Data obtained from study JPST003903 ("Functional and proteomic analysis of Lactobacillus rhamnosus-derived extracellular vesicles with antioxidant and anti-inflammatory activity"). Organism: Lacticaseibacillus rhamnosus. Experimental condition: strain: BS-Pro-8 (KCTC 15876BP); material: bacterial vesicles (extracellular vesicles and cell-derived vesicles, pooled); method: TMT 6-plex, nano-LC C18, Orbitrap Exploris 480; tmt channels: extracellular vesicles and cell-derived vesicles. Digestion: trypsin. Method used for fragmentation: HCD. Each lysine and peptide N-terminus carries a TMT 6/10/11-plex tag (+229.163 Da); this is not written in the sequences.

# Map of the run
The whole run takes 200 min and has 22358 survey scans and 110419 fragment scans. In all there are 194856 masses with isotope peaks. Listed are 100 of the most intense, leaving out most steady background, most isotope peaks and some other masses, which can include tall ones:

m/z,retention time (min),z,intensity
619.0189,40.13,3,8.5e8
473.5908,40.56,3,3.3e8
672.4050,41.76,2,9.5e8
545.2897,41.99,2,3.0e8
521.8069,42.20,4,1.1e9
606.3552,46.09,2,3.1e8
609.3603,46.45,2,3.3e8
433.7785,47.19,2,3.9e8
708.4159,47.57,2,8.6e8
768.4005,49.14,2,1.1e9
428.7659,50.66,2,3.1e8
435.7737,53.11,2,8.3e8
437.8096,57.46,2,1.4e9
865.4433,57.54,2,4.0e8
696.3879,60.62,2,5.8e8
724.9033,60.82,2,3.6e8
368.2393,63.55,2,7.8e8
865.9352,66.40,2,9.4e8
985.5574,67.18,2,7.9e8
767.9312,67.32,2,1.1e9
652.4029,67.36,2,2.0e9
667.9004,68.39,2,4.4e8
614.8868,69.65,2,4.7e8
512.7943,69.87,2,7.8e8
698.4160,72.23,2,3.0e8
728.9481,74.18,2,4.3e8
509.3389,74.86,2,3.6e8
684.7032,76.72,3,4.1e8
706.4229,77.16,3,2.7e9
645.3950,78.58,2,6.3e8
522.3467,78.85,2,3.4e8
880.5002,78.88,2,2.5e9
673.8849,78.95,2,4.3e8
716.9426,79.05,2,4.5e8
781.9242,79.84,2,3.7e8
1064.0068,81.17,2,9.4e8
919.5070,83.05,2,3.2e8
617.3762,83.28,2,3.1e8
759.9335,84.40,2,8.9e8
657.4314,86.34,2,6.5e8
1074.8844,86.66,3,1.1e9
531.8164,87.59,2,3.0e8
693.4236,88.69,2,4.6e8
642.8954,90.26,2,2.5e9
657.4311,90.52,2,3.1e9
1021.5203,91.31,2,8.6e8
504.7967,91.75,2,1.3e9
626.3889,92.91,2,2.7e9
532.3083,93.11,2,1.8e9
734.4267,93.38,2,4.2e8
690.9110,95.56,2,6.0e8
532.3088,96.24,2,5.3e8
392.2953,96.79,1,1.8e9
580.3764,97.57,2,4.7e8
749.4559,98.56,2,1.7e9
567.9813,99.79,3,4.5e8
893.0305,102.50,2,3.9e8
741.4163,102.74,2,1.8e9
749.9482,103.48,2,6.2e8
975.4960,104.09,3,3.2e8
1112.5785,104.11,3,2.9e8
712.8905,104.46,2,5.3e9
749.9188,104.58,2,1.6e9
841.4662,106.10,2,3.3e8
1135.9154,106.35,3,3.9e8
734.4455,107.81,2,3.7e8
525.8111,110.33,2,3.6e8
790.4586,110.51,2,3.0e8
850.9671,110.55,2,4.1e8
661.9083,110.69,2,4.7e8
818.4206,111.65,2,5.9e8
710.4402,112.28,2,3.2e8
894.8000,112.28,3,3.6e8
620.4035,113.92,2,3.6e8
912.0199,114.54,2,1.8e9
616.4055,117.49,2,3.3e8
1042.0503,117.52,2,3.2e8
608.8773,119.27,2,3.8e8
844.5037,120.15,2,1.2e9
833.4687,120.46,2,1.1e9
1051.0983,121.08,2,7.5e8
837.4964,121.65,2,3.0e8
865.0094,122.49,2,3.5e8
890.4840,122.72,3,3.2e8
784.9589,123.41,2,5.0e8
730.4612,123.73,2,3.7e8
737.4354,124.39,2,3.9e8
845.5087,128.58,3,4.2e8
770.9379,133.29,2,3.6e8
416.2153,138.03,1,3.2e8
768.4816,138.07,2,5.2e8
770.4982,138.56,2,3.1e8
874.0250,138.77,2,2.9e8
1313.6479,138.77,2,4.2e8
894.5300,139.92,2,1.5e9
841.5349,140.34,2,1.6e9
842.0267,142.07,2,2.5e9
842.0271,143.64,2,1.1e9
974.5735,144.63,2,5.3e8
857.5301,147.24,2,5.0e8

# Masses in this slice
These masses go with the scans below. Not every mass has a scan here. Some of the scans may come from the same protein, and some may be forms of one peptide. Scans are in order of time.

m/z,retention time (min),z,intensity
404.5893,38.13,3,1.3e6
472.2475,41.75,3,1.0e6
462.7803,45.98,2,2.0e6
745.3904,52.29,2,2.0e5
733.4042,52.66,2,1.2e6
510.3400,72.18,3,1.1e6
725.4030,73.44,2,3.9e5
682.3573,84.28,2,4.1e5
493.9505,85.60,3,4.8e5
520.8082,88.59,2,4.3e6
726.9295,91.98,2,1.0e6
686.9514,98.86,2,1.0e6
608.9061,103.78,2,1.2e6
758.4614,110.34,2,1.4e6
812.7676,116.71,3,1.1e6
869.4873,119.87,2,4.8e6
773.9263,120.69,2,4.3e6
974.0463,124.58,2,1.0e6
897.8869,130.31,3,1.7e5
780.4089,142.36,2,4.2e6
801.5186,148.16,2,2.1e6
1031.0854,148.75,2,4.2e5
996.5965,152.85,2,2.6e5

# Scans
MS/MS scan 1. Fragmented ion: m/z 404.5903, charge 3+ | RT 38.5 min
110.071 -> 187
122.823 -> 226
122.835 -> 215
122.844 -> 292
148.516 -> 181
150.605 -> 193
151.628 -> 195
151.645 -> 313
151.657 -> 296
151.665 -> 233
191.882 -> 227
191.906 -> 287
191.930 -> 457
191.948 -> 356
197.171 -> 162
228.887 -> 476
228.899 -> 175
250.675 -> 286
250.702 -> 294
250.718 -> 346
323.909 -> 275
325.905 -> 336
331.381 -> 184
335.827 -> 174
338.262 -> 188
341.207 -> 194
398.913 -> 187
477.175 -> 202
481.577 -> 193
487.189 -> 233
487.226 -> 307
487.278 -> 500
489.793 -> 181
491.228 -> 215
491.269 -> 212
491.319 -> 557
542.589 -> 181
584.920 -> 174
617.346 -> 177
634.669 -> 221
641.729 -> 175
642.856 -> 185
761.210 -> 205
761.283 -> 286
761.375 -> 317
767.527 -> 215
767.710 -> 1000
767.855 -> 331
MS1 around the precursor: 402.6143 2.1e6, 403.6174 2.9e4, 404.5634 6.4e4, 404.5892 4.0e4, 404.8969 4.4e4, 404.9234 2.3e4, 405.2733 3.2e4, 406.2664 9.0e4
Peaks accounted for: -
Candidate: no confident match

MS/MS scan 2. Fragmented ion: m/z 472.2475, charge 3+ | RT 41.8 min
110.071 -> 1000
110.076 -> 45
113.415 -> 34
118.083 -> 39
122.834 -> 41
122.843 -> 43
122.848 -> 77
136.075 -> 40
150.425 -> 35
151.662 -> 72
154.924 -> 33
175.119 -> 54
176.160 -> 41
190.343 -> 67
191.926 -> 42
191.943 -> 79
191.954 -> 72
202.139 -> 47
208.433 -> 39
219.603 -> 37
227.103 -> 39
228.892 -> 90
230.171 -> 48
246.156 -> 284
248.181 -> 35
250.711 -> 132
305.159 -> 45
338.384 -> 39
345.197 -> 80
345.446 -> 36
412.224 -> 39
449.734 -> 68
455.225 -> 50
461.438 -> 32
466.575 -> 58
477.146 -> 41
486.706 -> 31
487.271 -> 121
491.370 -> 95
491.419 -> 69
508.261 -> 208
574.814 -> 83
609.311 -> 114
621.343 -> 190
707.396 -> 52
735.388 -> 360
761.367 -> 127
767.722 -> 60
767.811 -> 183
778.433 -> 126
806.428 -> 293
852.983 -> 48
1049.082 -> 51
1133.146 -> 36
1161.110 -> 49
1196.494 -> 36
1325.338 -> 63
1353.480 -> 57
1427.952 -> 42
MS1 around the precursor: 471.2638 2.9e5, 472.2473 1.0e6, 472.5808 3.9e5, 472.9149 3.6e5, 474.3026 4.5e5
Peaks accounted for:
110.071	H immonium
136.075	Y immonium
175.119	y_1
227.103	PE internal
230.171	cleaved tag
246.156	y_2
305.159	y_5++
345.197	b_1
455.225	y_4-NH3
466.575	precursor-NH3+++
508.261	b_2
609.311	y_5
621.343	b_3
707.396	a_4
735.388	b_4
778.433	a_5
806.428	b_5
Candidate: DYLNAHPEAR (prob. 0.99)
From: LD-carboxypeptidase (E6L36_14160, A0A508YKC4)

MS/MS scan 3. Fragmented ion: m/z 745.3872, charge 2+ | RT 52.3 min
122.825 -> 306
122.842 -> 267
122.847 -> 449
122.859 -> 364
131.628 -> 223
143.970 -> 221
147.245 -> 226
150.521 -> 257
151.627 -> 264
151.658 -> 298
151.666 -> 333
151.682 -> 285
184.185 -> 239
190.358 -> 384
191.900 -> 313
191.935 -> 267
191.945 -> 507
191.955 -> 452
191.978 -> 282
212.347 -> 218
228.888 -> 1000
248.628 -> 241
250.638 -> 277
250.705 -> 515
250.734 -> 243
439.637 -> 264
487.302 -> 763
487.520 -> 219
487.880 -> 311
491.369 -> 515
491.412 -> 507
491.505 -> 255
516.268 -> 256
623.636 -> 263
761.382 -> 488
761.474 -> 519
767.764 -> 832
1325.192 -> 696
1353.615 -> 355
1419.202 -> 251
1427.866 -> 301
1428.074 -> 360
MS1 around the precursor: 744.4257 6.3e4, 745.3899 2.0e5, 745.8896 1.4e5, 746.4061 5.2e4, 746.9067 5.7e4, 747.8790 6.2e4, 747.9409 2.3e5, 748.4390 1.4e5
Peaks accounted for: -
Candidate: not identified

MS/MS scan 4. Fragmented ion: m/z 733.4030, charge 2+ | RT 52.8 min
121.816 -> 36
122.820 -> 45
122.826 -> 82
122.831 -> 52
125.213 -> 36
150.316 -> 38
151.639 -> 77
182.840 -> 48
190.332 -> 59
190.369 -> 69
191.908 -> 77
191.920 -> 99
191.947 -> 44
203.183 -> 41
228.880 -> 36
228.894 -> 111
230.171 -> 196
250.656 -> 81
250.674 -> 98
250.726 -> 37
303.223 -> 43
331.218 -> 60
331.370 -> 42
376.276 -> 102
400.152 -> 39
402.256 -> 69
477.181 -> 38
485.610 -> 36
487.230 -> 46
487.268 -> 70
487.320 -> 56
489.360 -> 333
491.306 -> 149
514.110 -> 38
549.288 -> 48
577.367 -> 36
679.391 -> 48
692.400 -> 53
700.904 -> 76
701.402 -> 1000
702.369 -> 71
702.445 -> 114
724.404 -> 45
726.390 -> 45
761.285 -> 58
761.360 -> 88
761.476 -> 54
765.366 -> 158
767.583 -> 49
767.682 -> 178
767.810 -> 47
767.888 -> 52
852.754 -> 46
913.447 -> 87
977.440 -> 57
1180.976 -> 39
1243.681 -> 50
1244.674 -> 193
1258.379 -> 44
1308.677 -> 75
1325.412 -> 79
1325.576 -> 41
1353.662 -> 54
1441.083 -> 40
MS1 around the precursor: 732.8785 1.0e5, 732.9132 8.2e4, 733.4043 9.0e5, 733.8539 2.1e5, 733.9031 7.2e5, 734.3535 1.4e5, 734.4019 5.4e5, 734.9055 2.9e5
Peaks accounted for:
230.171	cleaved tag
303.223	a_1
331.218	b_1
376.276	y_1
402.256	b_2
489.360	y_2
549.288	b_3
701.402	precursor-CH4SO++
724.404	precursor-H2O++
765.366	b_5
913.447	b_7-CH4SO
977.440	b_7
Candidate: TAM[Oxidation]TDPDIK (prob. 0.85)
From: LD-carboxypeptidase (E6L36_14160, A0A508YKC4)

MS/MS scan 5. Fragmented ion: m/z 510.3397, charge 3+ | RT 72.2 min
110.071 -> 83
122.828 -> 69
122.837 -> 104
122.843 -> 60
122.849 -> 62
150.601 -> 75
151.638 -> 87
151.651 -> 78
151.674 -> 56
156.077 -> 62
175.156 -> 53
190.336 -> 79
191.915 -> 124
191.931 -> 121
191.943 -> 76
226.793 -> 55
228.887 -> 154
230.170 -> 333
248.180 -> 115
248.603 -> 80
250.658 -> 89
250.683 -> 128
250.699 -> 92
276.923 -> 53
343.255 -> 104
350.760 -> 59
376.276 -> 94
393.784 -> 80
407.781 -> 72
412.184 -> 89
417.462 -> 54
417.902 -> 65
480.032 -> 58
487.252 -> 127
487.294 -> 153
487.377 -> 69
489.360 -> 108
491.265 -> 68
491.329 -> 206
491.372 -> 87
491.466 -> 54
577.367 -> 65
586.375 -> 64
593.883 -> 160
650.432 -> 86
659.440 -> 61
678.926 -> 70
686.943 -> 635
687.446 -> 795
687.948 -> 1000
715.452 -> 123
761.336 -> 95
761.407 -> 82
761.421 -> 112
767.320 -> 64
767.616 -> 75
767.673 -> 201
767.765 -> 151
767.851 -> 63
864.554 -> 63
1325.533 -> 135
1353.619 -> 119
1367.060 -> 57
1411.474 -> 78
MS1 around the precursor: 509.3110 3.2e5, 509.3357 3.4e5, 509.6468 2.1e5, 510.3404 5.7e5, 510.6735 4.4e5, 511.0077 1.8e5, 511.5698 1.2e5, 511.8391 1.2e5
Peaks accounted for:
230.170	cleaved tag
350.760	b_2++
376.276	y_1
407.781	b_3++
489.360	y_2
577.367	b_6++
715.452	y_4
Candidate: KLNEPLK (prob. 0.25); or KIQPDLK (prob. 0.05)
More than one peptide fits the precursor and some of the fragments.
From: Amino acid ABC transporter substrate-binding protein (BWR10_02195, A0AAP7FWU9), if the peptide is right

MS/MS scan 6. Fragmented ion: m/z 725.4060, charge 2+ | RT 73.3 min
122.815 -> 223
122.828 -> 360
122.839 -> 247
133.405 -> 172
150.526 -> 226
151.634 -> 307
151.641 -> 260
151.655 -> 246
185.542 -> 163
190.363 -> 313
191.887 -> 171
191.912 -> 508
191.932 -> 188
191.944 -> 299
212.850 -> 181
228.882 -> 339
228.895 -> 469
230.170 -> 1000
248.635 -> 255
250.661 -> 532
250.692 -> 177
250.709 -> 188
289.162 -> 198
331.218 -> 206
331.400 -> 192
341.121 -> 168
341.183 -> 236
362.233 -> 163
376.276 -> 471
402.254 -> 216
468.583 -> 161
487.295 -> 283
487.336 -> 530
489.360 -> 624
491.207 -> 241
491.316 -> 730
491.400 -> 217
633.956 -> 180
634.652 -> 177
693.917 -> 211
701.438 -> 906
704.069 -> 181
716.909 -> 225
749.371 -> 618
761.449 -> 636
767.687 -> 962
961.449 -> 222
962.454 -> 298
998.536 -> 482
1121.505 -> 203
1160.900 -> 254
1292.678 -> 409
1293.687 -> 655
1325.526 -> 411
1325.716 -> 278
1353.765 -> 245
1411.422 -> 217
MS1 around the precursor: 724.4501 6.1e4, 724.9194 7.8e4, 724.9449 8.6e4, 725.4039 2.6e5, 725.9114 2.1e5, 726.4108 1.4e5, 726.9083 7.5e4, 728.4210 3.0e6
Compared with scan 4, this peptide measures about 15.99 Da lighter. Shared peaks include scan 4's b_1, b_2, y_1 and y_2. Shifted by that mass: scan 4's b_5 to 749.371, b_7 to 961.449.
Peaks accounted for:
230.170	cleaved tag
331.218	b_1
376.276	y_1
402.254	b_2
489.360	y_2
701.438	y_4
749.371	b_5
961.449	b_7
Candidate: TAMTDPDIK (prob. 0.70)
From: LD-carboxypeptidase (E6L36_14160, A0A508YKC4), if the peptide is right

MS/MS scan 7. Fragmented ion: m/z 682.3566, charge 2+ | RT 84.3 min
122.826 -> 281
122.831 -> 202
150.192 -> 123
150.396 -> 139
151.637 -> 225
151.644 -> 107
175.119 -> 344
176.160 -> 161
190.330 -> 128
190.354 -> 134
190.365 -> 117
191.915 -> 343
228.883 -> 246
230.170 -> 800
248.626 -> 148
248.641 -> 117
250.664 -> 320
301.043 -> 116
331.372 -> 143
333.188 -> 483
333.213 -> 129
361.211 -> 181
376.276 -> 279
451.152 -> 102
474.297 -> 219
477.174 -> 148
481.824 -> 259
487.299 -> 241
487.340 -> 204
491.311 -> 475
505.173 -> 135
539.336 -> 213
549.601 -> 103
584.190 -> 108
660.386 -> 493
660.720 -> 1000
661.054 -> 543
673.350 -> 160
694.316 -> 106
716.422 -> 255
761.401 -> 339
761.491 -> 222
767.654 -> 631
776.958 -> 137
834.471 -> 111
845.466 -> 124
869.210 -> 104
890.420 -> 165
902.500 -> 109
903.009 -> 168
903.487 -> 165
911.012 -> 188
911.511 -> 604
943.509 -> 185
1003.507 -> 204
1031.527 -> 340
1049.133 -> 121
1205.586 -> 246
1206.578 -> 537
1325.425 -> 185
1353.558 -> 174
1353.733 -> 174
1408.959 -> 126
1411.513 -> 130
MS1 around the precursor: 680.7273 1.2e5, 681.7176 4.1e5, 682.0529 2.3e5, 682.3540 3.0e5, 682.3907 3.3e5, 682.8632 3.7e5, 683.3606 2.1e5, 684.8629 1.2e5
Peaks accounted for:
175.119	y_1
230.170	cleaved tag
333.188	y_3
333.213	a_1
361.211	b_1
474.297	b_2
673.350	precursor-H2O++
716.422	b_4
845.466	b_5
890.420	y_8
1003.507	y_9
1031.527	b_7
Candidate: MLIEEADASR (prob. 0.99)
From: Putative pre-16S rRNA nuclease (ruvX, A0A853J7G3)

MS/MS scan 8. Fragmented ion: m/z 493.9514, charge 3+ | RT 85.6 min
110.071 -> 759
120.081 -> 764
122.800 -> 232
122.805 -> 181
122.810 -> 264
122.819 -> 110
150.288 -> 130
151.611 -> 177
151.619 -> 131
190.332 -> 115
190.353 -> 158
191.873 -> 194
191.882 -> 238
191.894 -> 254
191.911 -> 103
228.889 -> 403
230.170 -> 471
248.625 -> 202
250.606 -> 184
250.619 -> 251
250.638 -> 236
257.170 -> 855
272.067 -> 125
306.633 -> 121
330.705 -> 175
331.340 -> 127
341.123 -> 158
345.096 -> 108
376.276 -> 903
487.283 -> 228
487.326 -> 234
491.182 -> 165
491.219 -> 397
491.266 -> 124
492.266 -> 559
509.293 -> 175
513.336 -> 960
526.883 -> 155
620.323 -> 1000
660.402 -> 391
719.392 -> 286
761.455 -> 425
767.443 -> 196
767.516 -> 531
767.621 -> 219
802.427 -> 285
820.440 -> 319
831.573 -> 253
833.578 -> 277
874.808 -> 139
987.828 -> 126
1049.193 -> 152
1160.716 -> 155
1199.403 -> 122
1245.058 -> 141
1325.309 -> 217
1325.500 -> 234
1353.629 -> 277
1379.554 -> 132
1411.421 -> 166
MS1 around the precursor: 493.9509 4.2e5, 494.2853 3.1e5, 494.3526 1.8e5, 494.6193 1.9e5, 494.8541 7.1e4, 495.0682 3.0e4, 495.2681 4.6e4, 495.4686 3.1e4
Peaks accounted for:
110.071	H immonium
120.081	F immonium
230.170	cleaved tag
257.170	y_2++
330.705	y_3++
376.276	y_1
492.266	b_2
513.336	y_2
620.323	b_3
660.402	y_3
719.392	b_4
761.455	y_4
802.427	b_5-H2O
820.440	b_5
Candidate: FDQVTFHK (prob. 0.99)
From: ribonuclease H (BWR10_12915, A0A0D6U711)

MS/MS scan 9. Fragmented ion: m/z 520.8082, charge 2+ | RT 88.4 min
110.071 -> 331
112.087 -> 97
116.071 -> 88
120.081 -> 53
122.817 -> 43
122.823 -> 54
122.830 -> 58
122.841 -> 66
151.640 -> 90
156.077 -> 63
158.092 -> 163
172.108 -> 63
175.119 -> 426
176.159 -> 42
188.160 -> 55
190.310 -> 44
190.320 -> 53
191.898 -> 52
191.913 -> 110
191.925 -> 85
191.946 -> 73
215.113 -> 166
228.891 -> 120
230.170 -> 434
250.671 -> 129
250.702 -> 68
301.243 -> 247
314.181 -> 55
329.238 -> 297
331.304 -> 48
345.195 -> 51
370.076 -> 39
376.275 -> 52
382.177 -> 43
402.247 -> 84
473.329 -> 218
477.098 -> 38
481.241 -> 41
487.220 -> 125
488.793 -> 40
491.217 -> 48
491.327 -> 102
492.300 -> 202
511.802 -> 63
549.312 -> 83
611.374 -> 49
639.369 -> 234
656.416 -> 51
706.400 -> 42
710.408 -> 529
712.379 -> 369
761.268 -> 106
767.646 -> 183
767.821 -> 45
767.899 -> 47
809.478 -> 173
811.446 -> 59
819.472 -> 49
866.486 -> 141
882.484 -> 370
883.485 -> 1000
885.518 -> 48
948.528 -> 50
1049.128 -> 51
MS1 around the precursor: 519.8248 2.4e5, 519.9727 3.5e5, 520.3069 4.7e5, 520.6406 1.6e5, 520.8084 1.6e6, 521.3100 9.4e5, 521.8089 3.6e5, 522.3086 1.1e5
Peaks accounted for:
112.087	R-NH3 immonium
120.081	F immonium
158.092	y_1-NH3
175.119	y_1
215.113	y_2-NH3
230.170	cleaved tag
301.243	a_1
314.181	y_3-NH3
329.238	b_1
382.177	YFA internal
402.247	y_4
481.241	YFAV internal
492.300	b_2
511.802	precursor-H2O++
549.312	y_5
611.374	a_3
639.369	b_3
710.408	b_4
712.379	y_6
809.478	b_5
866.486	b_6
Candidate: VYFAVGR (prob. 0.98)
From: Proline/glycine betaine ABC transporter permease (E6L36_04000, A0AB74IAC7)

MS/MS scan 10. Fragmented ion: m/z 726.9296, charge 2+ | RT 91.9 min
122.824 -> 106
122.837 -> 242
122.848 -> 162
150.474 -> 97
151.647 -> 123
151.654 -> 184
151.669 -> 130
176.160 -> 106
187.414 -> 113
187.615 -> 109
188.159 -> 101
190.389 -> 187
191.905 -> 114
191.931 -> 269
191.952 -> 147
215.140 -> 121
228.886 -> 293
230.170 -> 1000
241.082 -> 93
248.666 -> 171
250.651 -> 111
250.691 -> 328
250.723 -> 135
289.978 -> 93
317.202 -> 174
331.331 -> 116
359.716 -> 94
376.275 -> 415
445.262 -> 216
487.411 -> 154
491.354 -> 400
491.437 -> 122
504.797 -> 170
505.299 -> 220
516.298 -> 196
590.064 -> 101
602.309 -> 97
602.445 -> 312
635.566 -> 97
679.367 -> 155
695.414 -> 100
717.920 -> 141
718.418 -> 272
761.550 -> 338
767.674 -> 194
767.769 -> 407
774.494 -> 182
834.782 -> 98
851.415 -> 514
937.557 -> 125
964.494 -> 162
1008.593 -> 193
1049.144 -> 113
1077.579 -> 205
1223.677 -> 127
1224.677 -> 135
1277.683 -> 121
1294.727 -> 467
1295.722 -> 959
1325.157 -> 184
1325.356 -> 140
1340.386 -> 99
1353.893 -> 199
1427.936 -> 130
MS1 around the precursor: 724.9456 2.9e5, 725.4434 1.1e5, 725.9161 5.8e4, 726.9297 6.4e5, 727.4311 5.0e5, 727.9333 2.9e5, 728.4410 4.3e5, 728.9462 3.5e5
Peaks accounted for:
230.170	cleaved tag
317.202	b_1
376.275	y_1
445.262	b_2
504.797	y_7++
516.298	b_3
602.445	y_3
679.367	b_4
717.920	precursor-H2O++
718.418	precursor-NH3++
774.494	y_5
851.415	b_6
937.557	y_6
964.494	b_7
1008.593	y_7
1077.579	b_8
Candidate: SQAYGDLLK (prob. 0.99)
From: Putative pre-16S rRNA nuclease (ruvX, A0A853J7G3)

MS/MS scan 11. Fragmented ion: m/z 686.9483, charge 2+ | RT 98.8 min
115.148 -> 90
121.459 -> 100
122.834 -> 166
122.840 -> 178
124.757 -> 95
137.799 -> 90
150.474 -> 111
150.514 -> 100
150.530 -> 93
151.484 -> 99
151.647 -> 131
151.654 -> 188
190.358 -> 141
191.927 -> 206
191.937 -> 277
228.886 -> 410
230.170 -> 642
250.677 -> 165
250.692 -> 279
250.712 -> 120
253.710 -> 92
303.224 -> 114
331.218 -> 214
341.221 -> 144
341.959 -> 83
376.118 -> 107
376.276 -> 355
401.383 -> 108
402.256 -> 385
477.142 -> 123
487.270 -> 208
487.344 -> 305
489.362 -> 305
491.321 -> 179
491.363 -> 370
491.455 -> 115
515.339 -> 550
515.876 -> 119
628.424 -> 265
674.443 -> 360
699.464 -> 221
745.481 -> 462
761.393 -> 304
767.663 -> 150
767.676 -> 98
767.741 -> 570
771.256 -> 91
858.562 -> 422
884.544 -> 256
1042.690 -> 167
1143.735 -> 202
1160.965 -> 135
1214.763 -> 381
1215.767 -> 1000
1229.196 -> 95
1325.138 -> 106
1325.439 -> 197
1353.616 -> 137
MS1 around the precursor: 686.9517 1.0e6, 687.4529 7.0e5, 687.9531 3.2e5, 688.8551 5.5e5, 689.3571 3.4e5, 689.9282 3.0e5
Peaks accounted for:
230.170	cleaved tag
303.224	a_1
331.218	b_1
376.276	y_1
402.256	b_2
487.344	a_3
489.362	y_2
515.339	b_3
628.424	b_4
674.443	y_4
699.464	b_5
745.481	y_5
858.562	y_6
884.544	b_7
1042.690	y_8
Candidate: TAILAGQLK (prob. 0.99)
From: GntR family transcriptional regulator (BWR10_10430, A0A0J6TYG7)

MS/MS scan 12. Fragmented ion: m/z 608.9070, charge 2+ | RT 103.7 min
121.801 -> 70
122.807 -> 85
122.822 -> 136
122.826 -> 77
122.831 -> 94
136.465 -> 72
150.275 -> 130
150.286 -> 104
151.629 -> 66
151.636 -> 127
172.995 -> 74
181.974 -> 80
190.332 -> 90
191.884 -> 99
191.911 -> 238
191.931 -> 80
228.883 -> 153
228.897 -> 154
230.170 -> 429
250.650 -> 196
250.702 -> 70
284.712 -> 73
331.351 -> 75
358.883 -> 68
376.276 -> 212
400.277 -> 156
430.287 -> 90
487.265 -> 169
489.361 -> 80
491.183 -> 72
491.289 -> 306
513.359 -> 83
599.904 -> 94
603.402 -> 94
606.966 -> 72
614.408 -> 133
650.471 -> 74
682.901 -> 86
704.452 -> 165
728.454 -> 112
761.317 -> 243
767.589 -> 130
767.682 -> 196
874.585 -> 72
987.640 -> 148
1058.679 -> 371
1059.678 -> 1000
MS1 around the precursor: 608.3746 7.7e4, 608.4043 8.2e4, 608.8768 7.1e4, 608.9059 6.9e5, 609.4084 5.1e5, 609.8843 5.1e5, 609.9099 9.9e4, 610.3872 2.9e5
Peaks accounted for:
230.170	cleaved tag
376.276	y_1
400.277	b_2
489.361	y_2
513.359	b_3
599.904	precursor-H2O++
603.402	y_3
614.408	b_4
704.452	y_4
728.454	b_5
Candidate: GLLTNLK (prob. 0.70); or IGLTLNK (prob. 0.10)
More than one peptide fits the precursor and some of the fragments.
From: NAD(P)H-dependent oxidoreductase (HWN39_09485, A0A7Y7UIR5), if the peptide is right

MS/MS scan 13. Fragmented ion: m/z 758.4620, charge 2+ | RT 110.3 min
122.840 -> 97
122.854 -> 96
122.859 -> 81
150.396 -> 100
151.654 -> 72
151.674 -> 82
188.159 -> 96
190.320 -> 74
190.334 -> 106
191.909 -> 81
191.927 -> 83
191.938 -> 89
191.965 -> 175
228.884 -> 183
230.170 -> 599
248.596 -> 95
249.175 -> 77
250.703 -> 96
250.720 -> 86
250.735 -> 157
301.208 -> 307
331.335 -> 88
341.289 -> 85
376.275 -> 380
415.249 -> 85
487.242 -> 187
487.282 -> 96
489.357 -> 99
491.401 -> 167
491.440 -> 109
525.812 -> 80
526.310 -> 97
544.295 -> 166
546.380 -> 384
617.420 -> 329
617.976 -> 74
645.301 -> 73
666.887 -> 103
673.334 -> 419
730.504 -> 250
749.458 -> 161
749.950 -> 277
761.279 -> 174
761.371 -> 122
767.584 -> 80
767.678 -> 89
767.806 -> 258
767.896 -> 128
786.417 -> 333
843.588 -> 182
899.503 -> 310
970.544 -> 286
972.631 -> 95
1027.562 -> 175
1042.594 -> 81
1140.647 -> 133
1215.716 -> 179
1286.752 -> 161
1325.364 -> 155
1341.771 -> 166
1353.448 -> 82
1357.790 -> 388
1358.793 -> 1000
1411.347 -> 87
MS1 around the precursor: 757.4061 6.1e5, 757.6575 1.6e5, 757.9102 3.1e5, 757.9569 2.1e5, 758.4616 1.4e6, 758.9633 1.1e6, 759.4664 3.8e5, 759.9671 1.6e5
Peaks accounted for:
230.170	cleaved tag
301.208	b_1
376.275	y_1
415.249	b_2
489.357	y_2
544.295	b_3
546.380	y_3
617.420	y_4
673.334	b_4
730.504	y_5
749.458	precursor-H2O++
749.950	precursor-NH3++
786.417	b_5
843.588	y_6
899.503	b_6
970.544	b_7
972.631	y_7
1027.562	b_8
1140.647	b_9
1215.716	y_9
Candidate: ANEEILAGLK (prob. 0.99)
From: Protein-tyrosine-phosphatase (CYJ91_07070, A0AAP8J0X1)

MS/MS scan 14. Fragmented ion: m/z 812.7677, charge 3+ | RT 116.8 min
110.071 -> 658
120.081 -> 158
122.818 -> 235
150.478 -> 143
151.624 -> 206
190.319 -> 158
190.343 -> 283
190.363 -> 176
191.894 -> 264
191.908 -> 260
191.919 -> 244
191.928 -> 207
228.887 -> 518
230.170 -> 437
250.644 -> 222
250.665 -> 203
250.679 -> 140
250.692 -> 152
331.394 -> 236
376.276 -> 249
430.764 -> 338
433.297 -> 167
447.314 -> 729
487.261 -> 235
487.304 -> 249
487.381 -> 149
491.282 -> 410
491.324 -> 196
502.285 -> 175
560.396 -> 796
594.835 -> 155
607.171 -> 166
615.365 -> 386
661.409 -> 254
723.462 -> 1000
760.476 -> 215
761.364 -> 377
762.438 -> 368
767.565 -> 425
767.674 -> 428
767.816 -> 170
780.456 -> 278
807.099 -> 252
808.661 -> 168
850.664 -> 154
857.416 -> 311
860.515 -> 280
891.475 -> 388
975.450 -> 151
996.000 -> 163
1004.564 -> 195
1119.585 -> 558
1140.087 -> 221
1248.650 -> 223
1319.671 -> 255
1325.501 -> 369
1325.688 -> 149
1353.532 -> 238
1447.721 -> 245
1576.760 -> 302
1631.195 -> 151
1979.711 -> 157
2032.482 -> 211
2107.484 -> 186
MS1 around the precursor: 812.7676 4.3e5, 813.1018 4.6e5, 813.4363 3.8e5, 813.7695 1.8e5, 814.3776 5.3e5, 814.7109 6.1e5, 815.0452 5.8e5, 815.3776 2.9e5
Peaks accounted for:
110.071	H immonium
120.081	F immonium
230.170	cleaved tag
376.276	y_1
430.764	y_5++
447.314	y_2
502.285	b_3
560.396	y_3
594.835	y_8++
615.365	b_4
723.462	y_4
762.438	b_5
807.099	precursor-NH3+++
857.416	b_13++
860.515	y_5
891.475	b_6
1004.564	b_7
1119.585	b_8
1248.650	b_9
1319.671	b_10
1447.721	b_11
1576.760	b_12
Candidate: SGQLFELDEAQEHYLAK (prob. 0.99)
From: Protein-tyrosine-phosphatase (CYJ91_07070, A0AAP8J0X1)

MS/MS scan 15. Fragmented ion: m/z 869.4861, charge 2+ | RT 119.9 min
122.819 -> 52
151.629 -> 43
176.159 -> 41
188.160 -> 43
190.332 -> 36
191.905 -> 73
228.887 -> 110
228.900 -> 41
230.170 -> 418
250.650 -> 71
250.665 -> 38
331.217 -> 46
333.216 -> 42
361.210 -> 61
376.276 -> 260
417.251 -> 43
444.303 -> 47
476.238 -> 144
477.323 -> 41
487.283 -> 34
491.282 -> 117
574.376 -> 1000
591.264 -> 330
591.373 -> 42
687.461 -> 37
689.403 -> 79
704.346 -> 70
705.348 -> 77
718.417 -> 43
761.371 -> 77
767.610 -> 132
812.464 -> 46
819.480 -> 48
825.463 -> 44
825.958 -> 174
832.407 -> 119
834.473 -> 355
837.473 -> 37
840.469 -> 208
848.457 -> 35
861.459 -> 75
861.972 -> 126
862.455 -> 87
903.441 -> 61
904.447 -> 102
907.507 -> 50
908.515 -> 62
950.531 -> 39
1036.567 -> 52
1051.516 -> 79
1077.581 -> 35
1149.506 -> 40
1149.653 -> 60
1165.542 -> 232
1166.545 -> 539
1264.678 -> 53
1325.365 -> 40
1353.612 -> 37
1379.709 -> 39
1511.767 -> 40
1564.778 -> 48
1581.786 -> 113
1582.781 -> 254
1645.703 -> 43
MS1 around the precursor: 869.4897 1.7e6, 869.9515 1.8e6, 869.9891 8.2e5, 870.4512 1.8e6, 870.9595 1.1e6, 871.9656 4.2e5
Peaks accounted for: -
Candidate: unidentified
Part of the spectrum fits: MDDLQAFDPTK (2+), giving y_1 376.276, b_2 476.238, y_2 477.323, y_3 574.376, b_3 591.264, y_4 689.403, b_4 704.346, b_5 832.407, b_6 903.441, y_6 907.507, b_8 1165.542

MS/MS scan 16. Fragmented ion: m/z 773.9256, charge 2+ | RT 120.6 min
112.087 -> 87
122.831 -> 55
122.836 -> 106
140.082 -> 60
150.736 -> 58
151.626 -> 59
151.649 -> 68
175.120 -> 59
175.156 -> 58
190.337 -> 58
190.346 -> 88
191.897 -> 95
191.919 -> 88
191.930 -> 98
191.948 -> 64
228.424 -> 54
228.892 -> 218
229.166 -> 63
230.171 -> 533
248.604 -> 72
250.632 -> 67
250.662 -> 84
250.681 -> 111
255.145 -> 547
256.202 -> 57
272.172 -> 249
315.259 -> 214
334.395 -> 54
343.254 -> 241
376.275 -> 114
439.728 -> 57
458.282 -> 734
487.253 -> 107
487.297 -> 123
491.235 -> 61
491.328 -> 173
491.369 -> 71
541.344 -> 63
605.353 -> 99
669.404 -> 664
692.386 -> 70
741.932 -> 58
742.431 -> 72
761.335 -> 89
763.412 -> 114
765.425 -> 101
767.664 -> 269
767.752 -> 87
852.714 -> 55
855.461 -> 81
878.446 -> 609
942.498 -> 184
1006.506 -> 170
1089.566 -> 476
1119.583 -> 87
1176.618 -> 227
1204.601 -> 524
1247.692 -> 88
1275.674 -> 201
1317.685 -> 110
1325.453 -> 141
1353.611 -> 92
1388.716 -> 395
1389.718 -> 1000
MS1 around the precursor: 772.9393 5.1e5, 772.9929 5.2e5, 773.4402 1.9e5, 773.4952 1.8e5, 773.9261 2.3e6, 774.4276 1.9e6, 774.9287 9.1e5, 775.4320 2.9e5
Peaks accounted for:
112.087	R-NH3 immonium
175.120	y_1
230.171	cleaved tag
255.145	y_2-NH3
272.172	y_2
315.259	a_1
343.254	b_1
458.282	b_2
541.344	y_5
605.353	b_3
669.404	y_6
692.386	b_4
763.412	b_5
765.425	precursor-NH3++
855.461	y_8
878.446	b_6
942.498	y_9
1006.506	b_7
1089.566	y_10
1119.583	b_8
1176.618	b_9
1204.601	y_11
1275.674	b_10
Candidate: IDFSADQLGVPR (prob. 0.99)
From: LD-carboxypeptidase (E6L36_14160, A0A508YKC4)

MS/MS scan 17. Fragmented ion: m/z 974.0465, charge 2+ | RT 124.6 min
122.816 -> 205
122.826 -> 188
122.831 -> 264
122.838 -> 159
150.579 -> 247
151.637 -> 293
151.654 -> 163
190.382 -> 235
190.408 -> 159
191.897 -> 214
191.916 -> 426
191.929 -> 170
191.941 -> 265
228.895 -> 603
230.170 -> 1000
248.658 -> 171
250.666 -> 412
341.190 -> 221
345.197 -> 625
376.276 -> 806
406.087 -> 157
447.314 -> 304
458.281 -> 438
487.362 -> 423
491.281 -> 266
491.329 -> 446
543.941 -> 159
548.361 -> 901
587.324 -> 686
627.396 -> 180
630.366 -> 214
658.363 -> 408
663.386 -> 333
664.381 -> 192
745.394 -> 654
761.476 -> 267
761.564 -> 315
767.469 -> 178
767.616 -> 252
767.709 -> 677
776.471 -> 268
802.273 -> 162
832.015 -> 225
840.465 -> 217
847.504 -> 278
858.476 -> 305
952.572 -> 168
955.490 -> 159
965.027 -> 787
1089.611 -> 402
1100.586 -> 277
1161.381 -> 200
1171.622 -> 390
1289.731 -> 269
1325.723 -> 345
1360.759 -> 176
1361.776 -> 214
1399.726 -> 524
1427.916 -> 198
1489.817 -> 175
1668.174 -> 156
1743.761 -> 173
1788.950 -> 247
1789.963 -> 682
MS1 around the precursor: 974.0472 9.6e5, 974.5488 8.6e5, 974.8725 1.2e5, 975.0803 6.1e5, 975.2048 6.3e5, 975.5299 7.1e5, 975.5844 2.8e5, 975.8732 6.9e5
Peaks accounted for:
230.170	cleaved tag
345.197	b_1
376.276	y_1
447.314	y_2
458.281	b_2
548.361	y_3
587.324	b_3
630.366	a_4
658.363	b_4
663.386	y_4
745.394	b_5
776.471	y_5
840.465	b_6-H2O
847.504	y_6
858.476	b_6
955.490	b_7-NH3
965.027	precursor-H2O++
1089.611	y_8
1100.586	b_8
1171.622	b_9
1289.731	y_10
1360.759	y_11
1399.726	b_11
1489.817	y_12
Candidate: DIEASLNQAIDTAK (prob. 0.99)
From: GntR family transcriptional regulator (BWR10_10430, A0A0J6TYG7)

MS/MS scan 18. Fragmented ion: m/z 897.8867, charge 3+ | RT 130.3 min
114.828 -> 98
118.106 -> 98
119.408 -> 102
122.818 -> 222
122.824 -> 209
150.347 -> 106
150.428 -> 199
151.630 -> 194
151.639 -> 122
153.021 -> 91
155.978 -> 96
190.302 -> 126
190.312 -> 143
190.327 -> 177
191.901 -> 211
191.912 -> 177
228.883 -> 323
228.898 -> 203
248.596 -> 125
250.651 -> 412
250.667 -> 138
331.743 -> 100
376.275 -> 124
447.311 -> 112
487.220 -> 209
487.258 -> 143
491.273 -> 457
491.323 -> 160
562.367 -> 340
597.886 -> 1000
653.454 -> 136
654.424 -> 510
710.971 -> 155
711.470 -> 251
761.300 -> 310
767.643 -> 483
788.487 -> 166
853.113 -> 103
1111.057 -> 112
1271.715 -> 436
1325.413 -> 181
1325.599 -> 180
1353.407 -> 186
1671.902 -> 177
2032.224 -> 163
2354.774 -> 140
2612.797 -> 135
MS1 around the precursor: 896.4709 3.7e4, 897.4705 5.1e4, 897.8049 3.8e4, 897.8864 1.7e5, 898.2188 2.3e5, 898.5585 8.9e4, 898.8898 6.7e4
Peaks accounted for:
376.275	y_1
447.311	y_2
562.367	b_6++
597.886	b_7++
654.424	b_8++
710.971	b_9++
711.470	b_9++ iso1
788.487	y_5
1271.715	y_10
Candidate: KQPPTLAILPEGTVNNLAK (prob. 0.90)
From: Diacylglycerol kinase (BWR10_09520, A0A807RR77)

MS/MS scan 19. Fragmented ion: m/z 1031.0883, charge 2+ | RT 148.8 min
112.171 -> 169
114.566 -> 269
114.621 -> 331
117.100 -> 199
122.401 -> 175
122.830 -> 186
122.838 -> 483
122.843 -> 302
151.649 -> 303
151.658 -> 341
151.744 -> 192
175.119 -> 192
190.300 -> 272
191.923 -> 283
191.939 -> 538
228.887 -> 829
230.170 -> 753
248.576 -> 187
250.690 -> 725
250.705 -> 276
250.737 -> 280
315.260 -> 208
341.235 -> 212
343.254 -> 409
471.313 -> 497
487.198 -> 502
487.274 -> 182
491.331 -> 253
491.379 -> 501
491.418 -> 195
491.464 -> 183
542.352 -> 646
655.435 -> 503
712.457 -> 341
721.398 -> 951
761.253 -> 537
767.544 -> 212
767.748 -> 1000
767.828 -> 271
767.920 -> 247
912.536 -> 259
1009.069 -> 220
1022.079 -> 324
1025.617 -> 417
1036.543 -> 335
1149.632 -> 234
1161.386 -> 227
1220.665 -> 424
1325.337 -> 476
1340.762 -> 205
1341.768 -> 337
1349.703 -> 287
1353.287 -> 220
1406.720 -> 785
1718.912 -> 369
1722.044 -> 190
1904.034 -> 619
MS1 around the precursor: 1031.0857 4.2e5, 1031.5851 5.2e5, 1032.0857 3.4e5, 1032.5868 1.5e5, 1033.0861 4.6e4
Peaks accounted for:
175.119	y_1
230.170	cleaved tag
315.260	a_1
343.254	b_1
471.313	b_2
542.352	b_3
655.435	b_4
712.457	b_5
721.398	y_6
912.536	b_7
1022.079	precursor-H2O++
1025.617	b_8
1036.543	y_9
1149.632	y_10
1220.665	y_11
1340.762	b_11
1349.703	y_12
1406.720	y_13
1718.912	y_16
Candidate: LQAIGEALTVDAAYLQR (prob. 0.99)
From: Protein-tyrosine-phosphatase (CYJ91_07070, A0AAP8J0X1)

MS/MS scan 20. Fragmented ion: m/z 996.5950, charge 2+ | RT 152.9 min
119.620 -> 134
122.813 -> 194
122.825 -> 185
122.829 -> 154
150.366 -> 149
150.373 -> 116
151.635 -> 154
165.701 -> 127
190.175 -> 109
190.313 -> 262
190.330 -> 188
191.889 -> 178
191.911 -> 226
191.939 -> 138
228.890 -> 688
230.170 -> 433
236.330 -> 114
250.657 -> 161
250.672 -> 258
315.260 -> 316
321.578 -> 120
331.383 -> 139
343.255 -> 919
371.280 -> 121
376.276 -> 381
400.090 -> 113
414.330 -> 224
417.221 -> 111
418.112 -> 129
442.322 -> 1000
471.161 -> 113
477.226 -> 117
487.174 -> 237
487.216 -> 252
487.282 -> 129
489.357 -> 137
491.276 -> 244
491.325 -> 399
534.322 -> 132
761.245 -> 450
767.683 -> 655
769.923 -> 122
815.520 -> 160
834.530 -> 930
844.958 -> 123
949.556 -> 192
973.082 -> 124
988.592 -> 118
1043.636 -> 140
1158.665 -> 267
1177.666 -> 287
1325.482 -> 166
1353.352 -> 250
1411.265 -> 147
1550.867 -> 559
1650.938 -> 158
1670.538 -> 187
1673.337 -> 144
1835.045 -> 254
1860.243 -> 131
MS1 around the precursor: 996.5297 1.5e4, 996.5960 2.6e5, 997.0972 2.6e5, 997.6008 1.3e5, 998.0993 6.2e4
Peaks accounted for:
230.170	cleaved tag
315.260	a_1
343.255	b_1
376.276	y_1
414.330	a_2
442.322	b_2
489.357	y_2
815.520	b_5
834.530	y_5
949.556	y_6
1043.636	b_7
1158.665	b_8
1177.666	y_8
1550.867	y_11
Candidate: IVPYLLDDPTFIK (prob. 0.99)
From: LD-carboxypeptidase (E6L36_14160, A0A508YKC4)

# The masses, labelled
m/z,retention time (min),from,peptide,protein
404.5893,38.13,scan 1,unknown,-
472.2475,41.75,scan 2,DYLNAHPEAR,LD-carboxypeptidase (A0A508YKC4)
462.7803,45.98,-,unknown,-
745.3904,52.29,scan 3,unknown,-
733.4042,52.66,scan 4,TAM[Oxidation]TDPDIK,LD-carboxypeptidase (A0A508YKC4)
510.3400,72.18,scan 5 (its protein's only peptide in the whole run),KLNEPLK (only a guess),"Amino acid ABC transporter substrate-binding protein (A0AAP7FWU9), if the peptide is right (rests on one peptide)"
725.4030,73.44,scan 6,TAMTDPDIK (uncertain),"LD-carboxypeptidase (A0A508YKC4), if the peptide is right"
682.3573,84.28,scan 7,MLIEEADASR,ruvX
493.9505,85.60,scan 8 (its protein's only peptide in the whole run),FDQVTFHK,ribonuclease H (A0A0D6U711) (rests on one peptide)
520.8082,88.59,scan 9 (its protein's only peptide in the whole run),VYFAVGR,Proline/glycine betaine ABC transporter permease (A0AB74IAC7) (rests on one peptide)
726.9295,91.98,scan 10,SQAYGDLLK,ruvX
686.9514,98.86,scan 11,TAILAGQLK,GntR family transcriptional regulator (A0A0J6TYG7)
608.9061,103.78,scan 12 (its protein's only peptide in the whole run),GLLTNLK (uncertain),"NAD(P)H-dependent oxidoreductase (A0A7Y7UIR5), if the peptide is right (rests on one peptide)"
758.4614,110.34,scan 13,ANEEILAGLK,Protein-tyrosine-phosphatase (A0AAP8J0X1)
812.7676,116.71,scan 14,SGQLFELDEAQEHYLAK,Protein-tyrosine-phosphatase (A0AAP8J0X1)
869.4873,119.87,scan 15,unknown,-
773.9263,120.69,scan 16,IDFSADQLGVPR,LD-carboxypeptidase (A0A508YKC4)
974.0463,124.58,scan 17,DIEASLNQAIDTAK,GntR family transcriptional regulator (A0A0J6TYG7)
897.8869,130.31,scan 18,KQPPTLAILPEGTVNNLAK,Diacylglycerol kinase (A0A807RR77)
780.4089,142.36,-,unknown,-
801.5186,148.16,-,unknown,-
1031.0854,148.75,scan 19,LQAIGEALTVDAAYLQR,Protein-tyrosine-phosphatase (A0AAP8J0X1)
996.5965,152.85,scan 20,IVPYLLDDPTFIK,LD-carboxypeptidase (A0A508YKC4)

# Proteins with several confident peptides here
- Scans 2, 4, 16 and 20: 4 peptides of LD-carboxypeptidase (E6L36_14160, A0A508YKC4). These scans cover residues 57-66, 72-80, 94-106 and 183-194 of its 358 residues. Scan 6 may belong here too.
- Scans 7 and 10: 2 peptides of Putative pre-16S rRNA nuclease (ruvX, A0A853J7G3). These scans cover residues 76-84 and 106-115 of its 144 residues.
- Scans 11 and 17: 2 peptides of GntR family transcriptional regulator (BWR10_10430, A0A0J6TYG7). These scans cover residues 23-31 and 91-104 of its 131 residues.
- Scans 13, 14 and 19: 3 peptides of Protein-tyrosine-phosphatase (CYJ91_07070, A0AAP8J0X1). These scans cover residues 29-45, 178-187 and 196-212 of its 249 residues.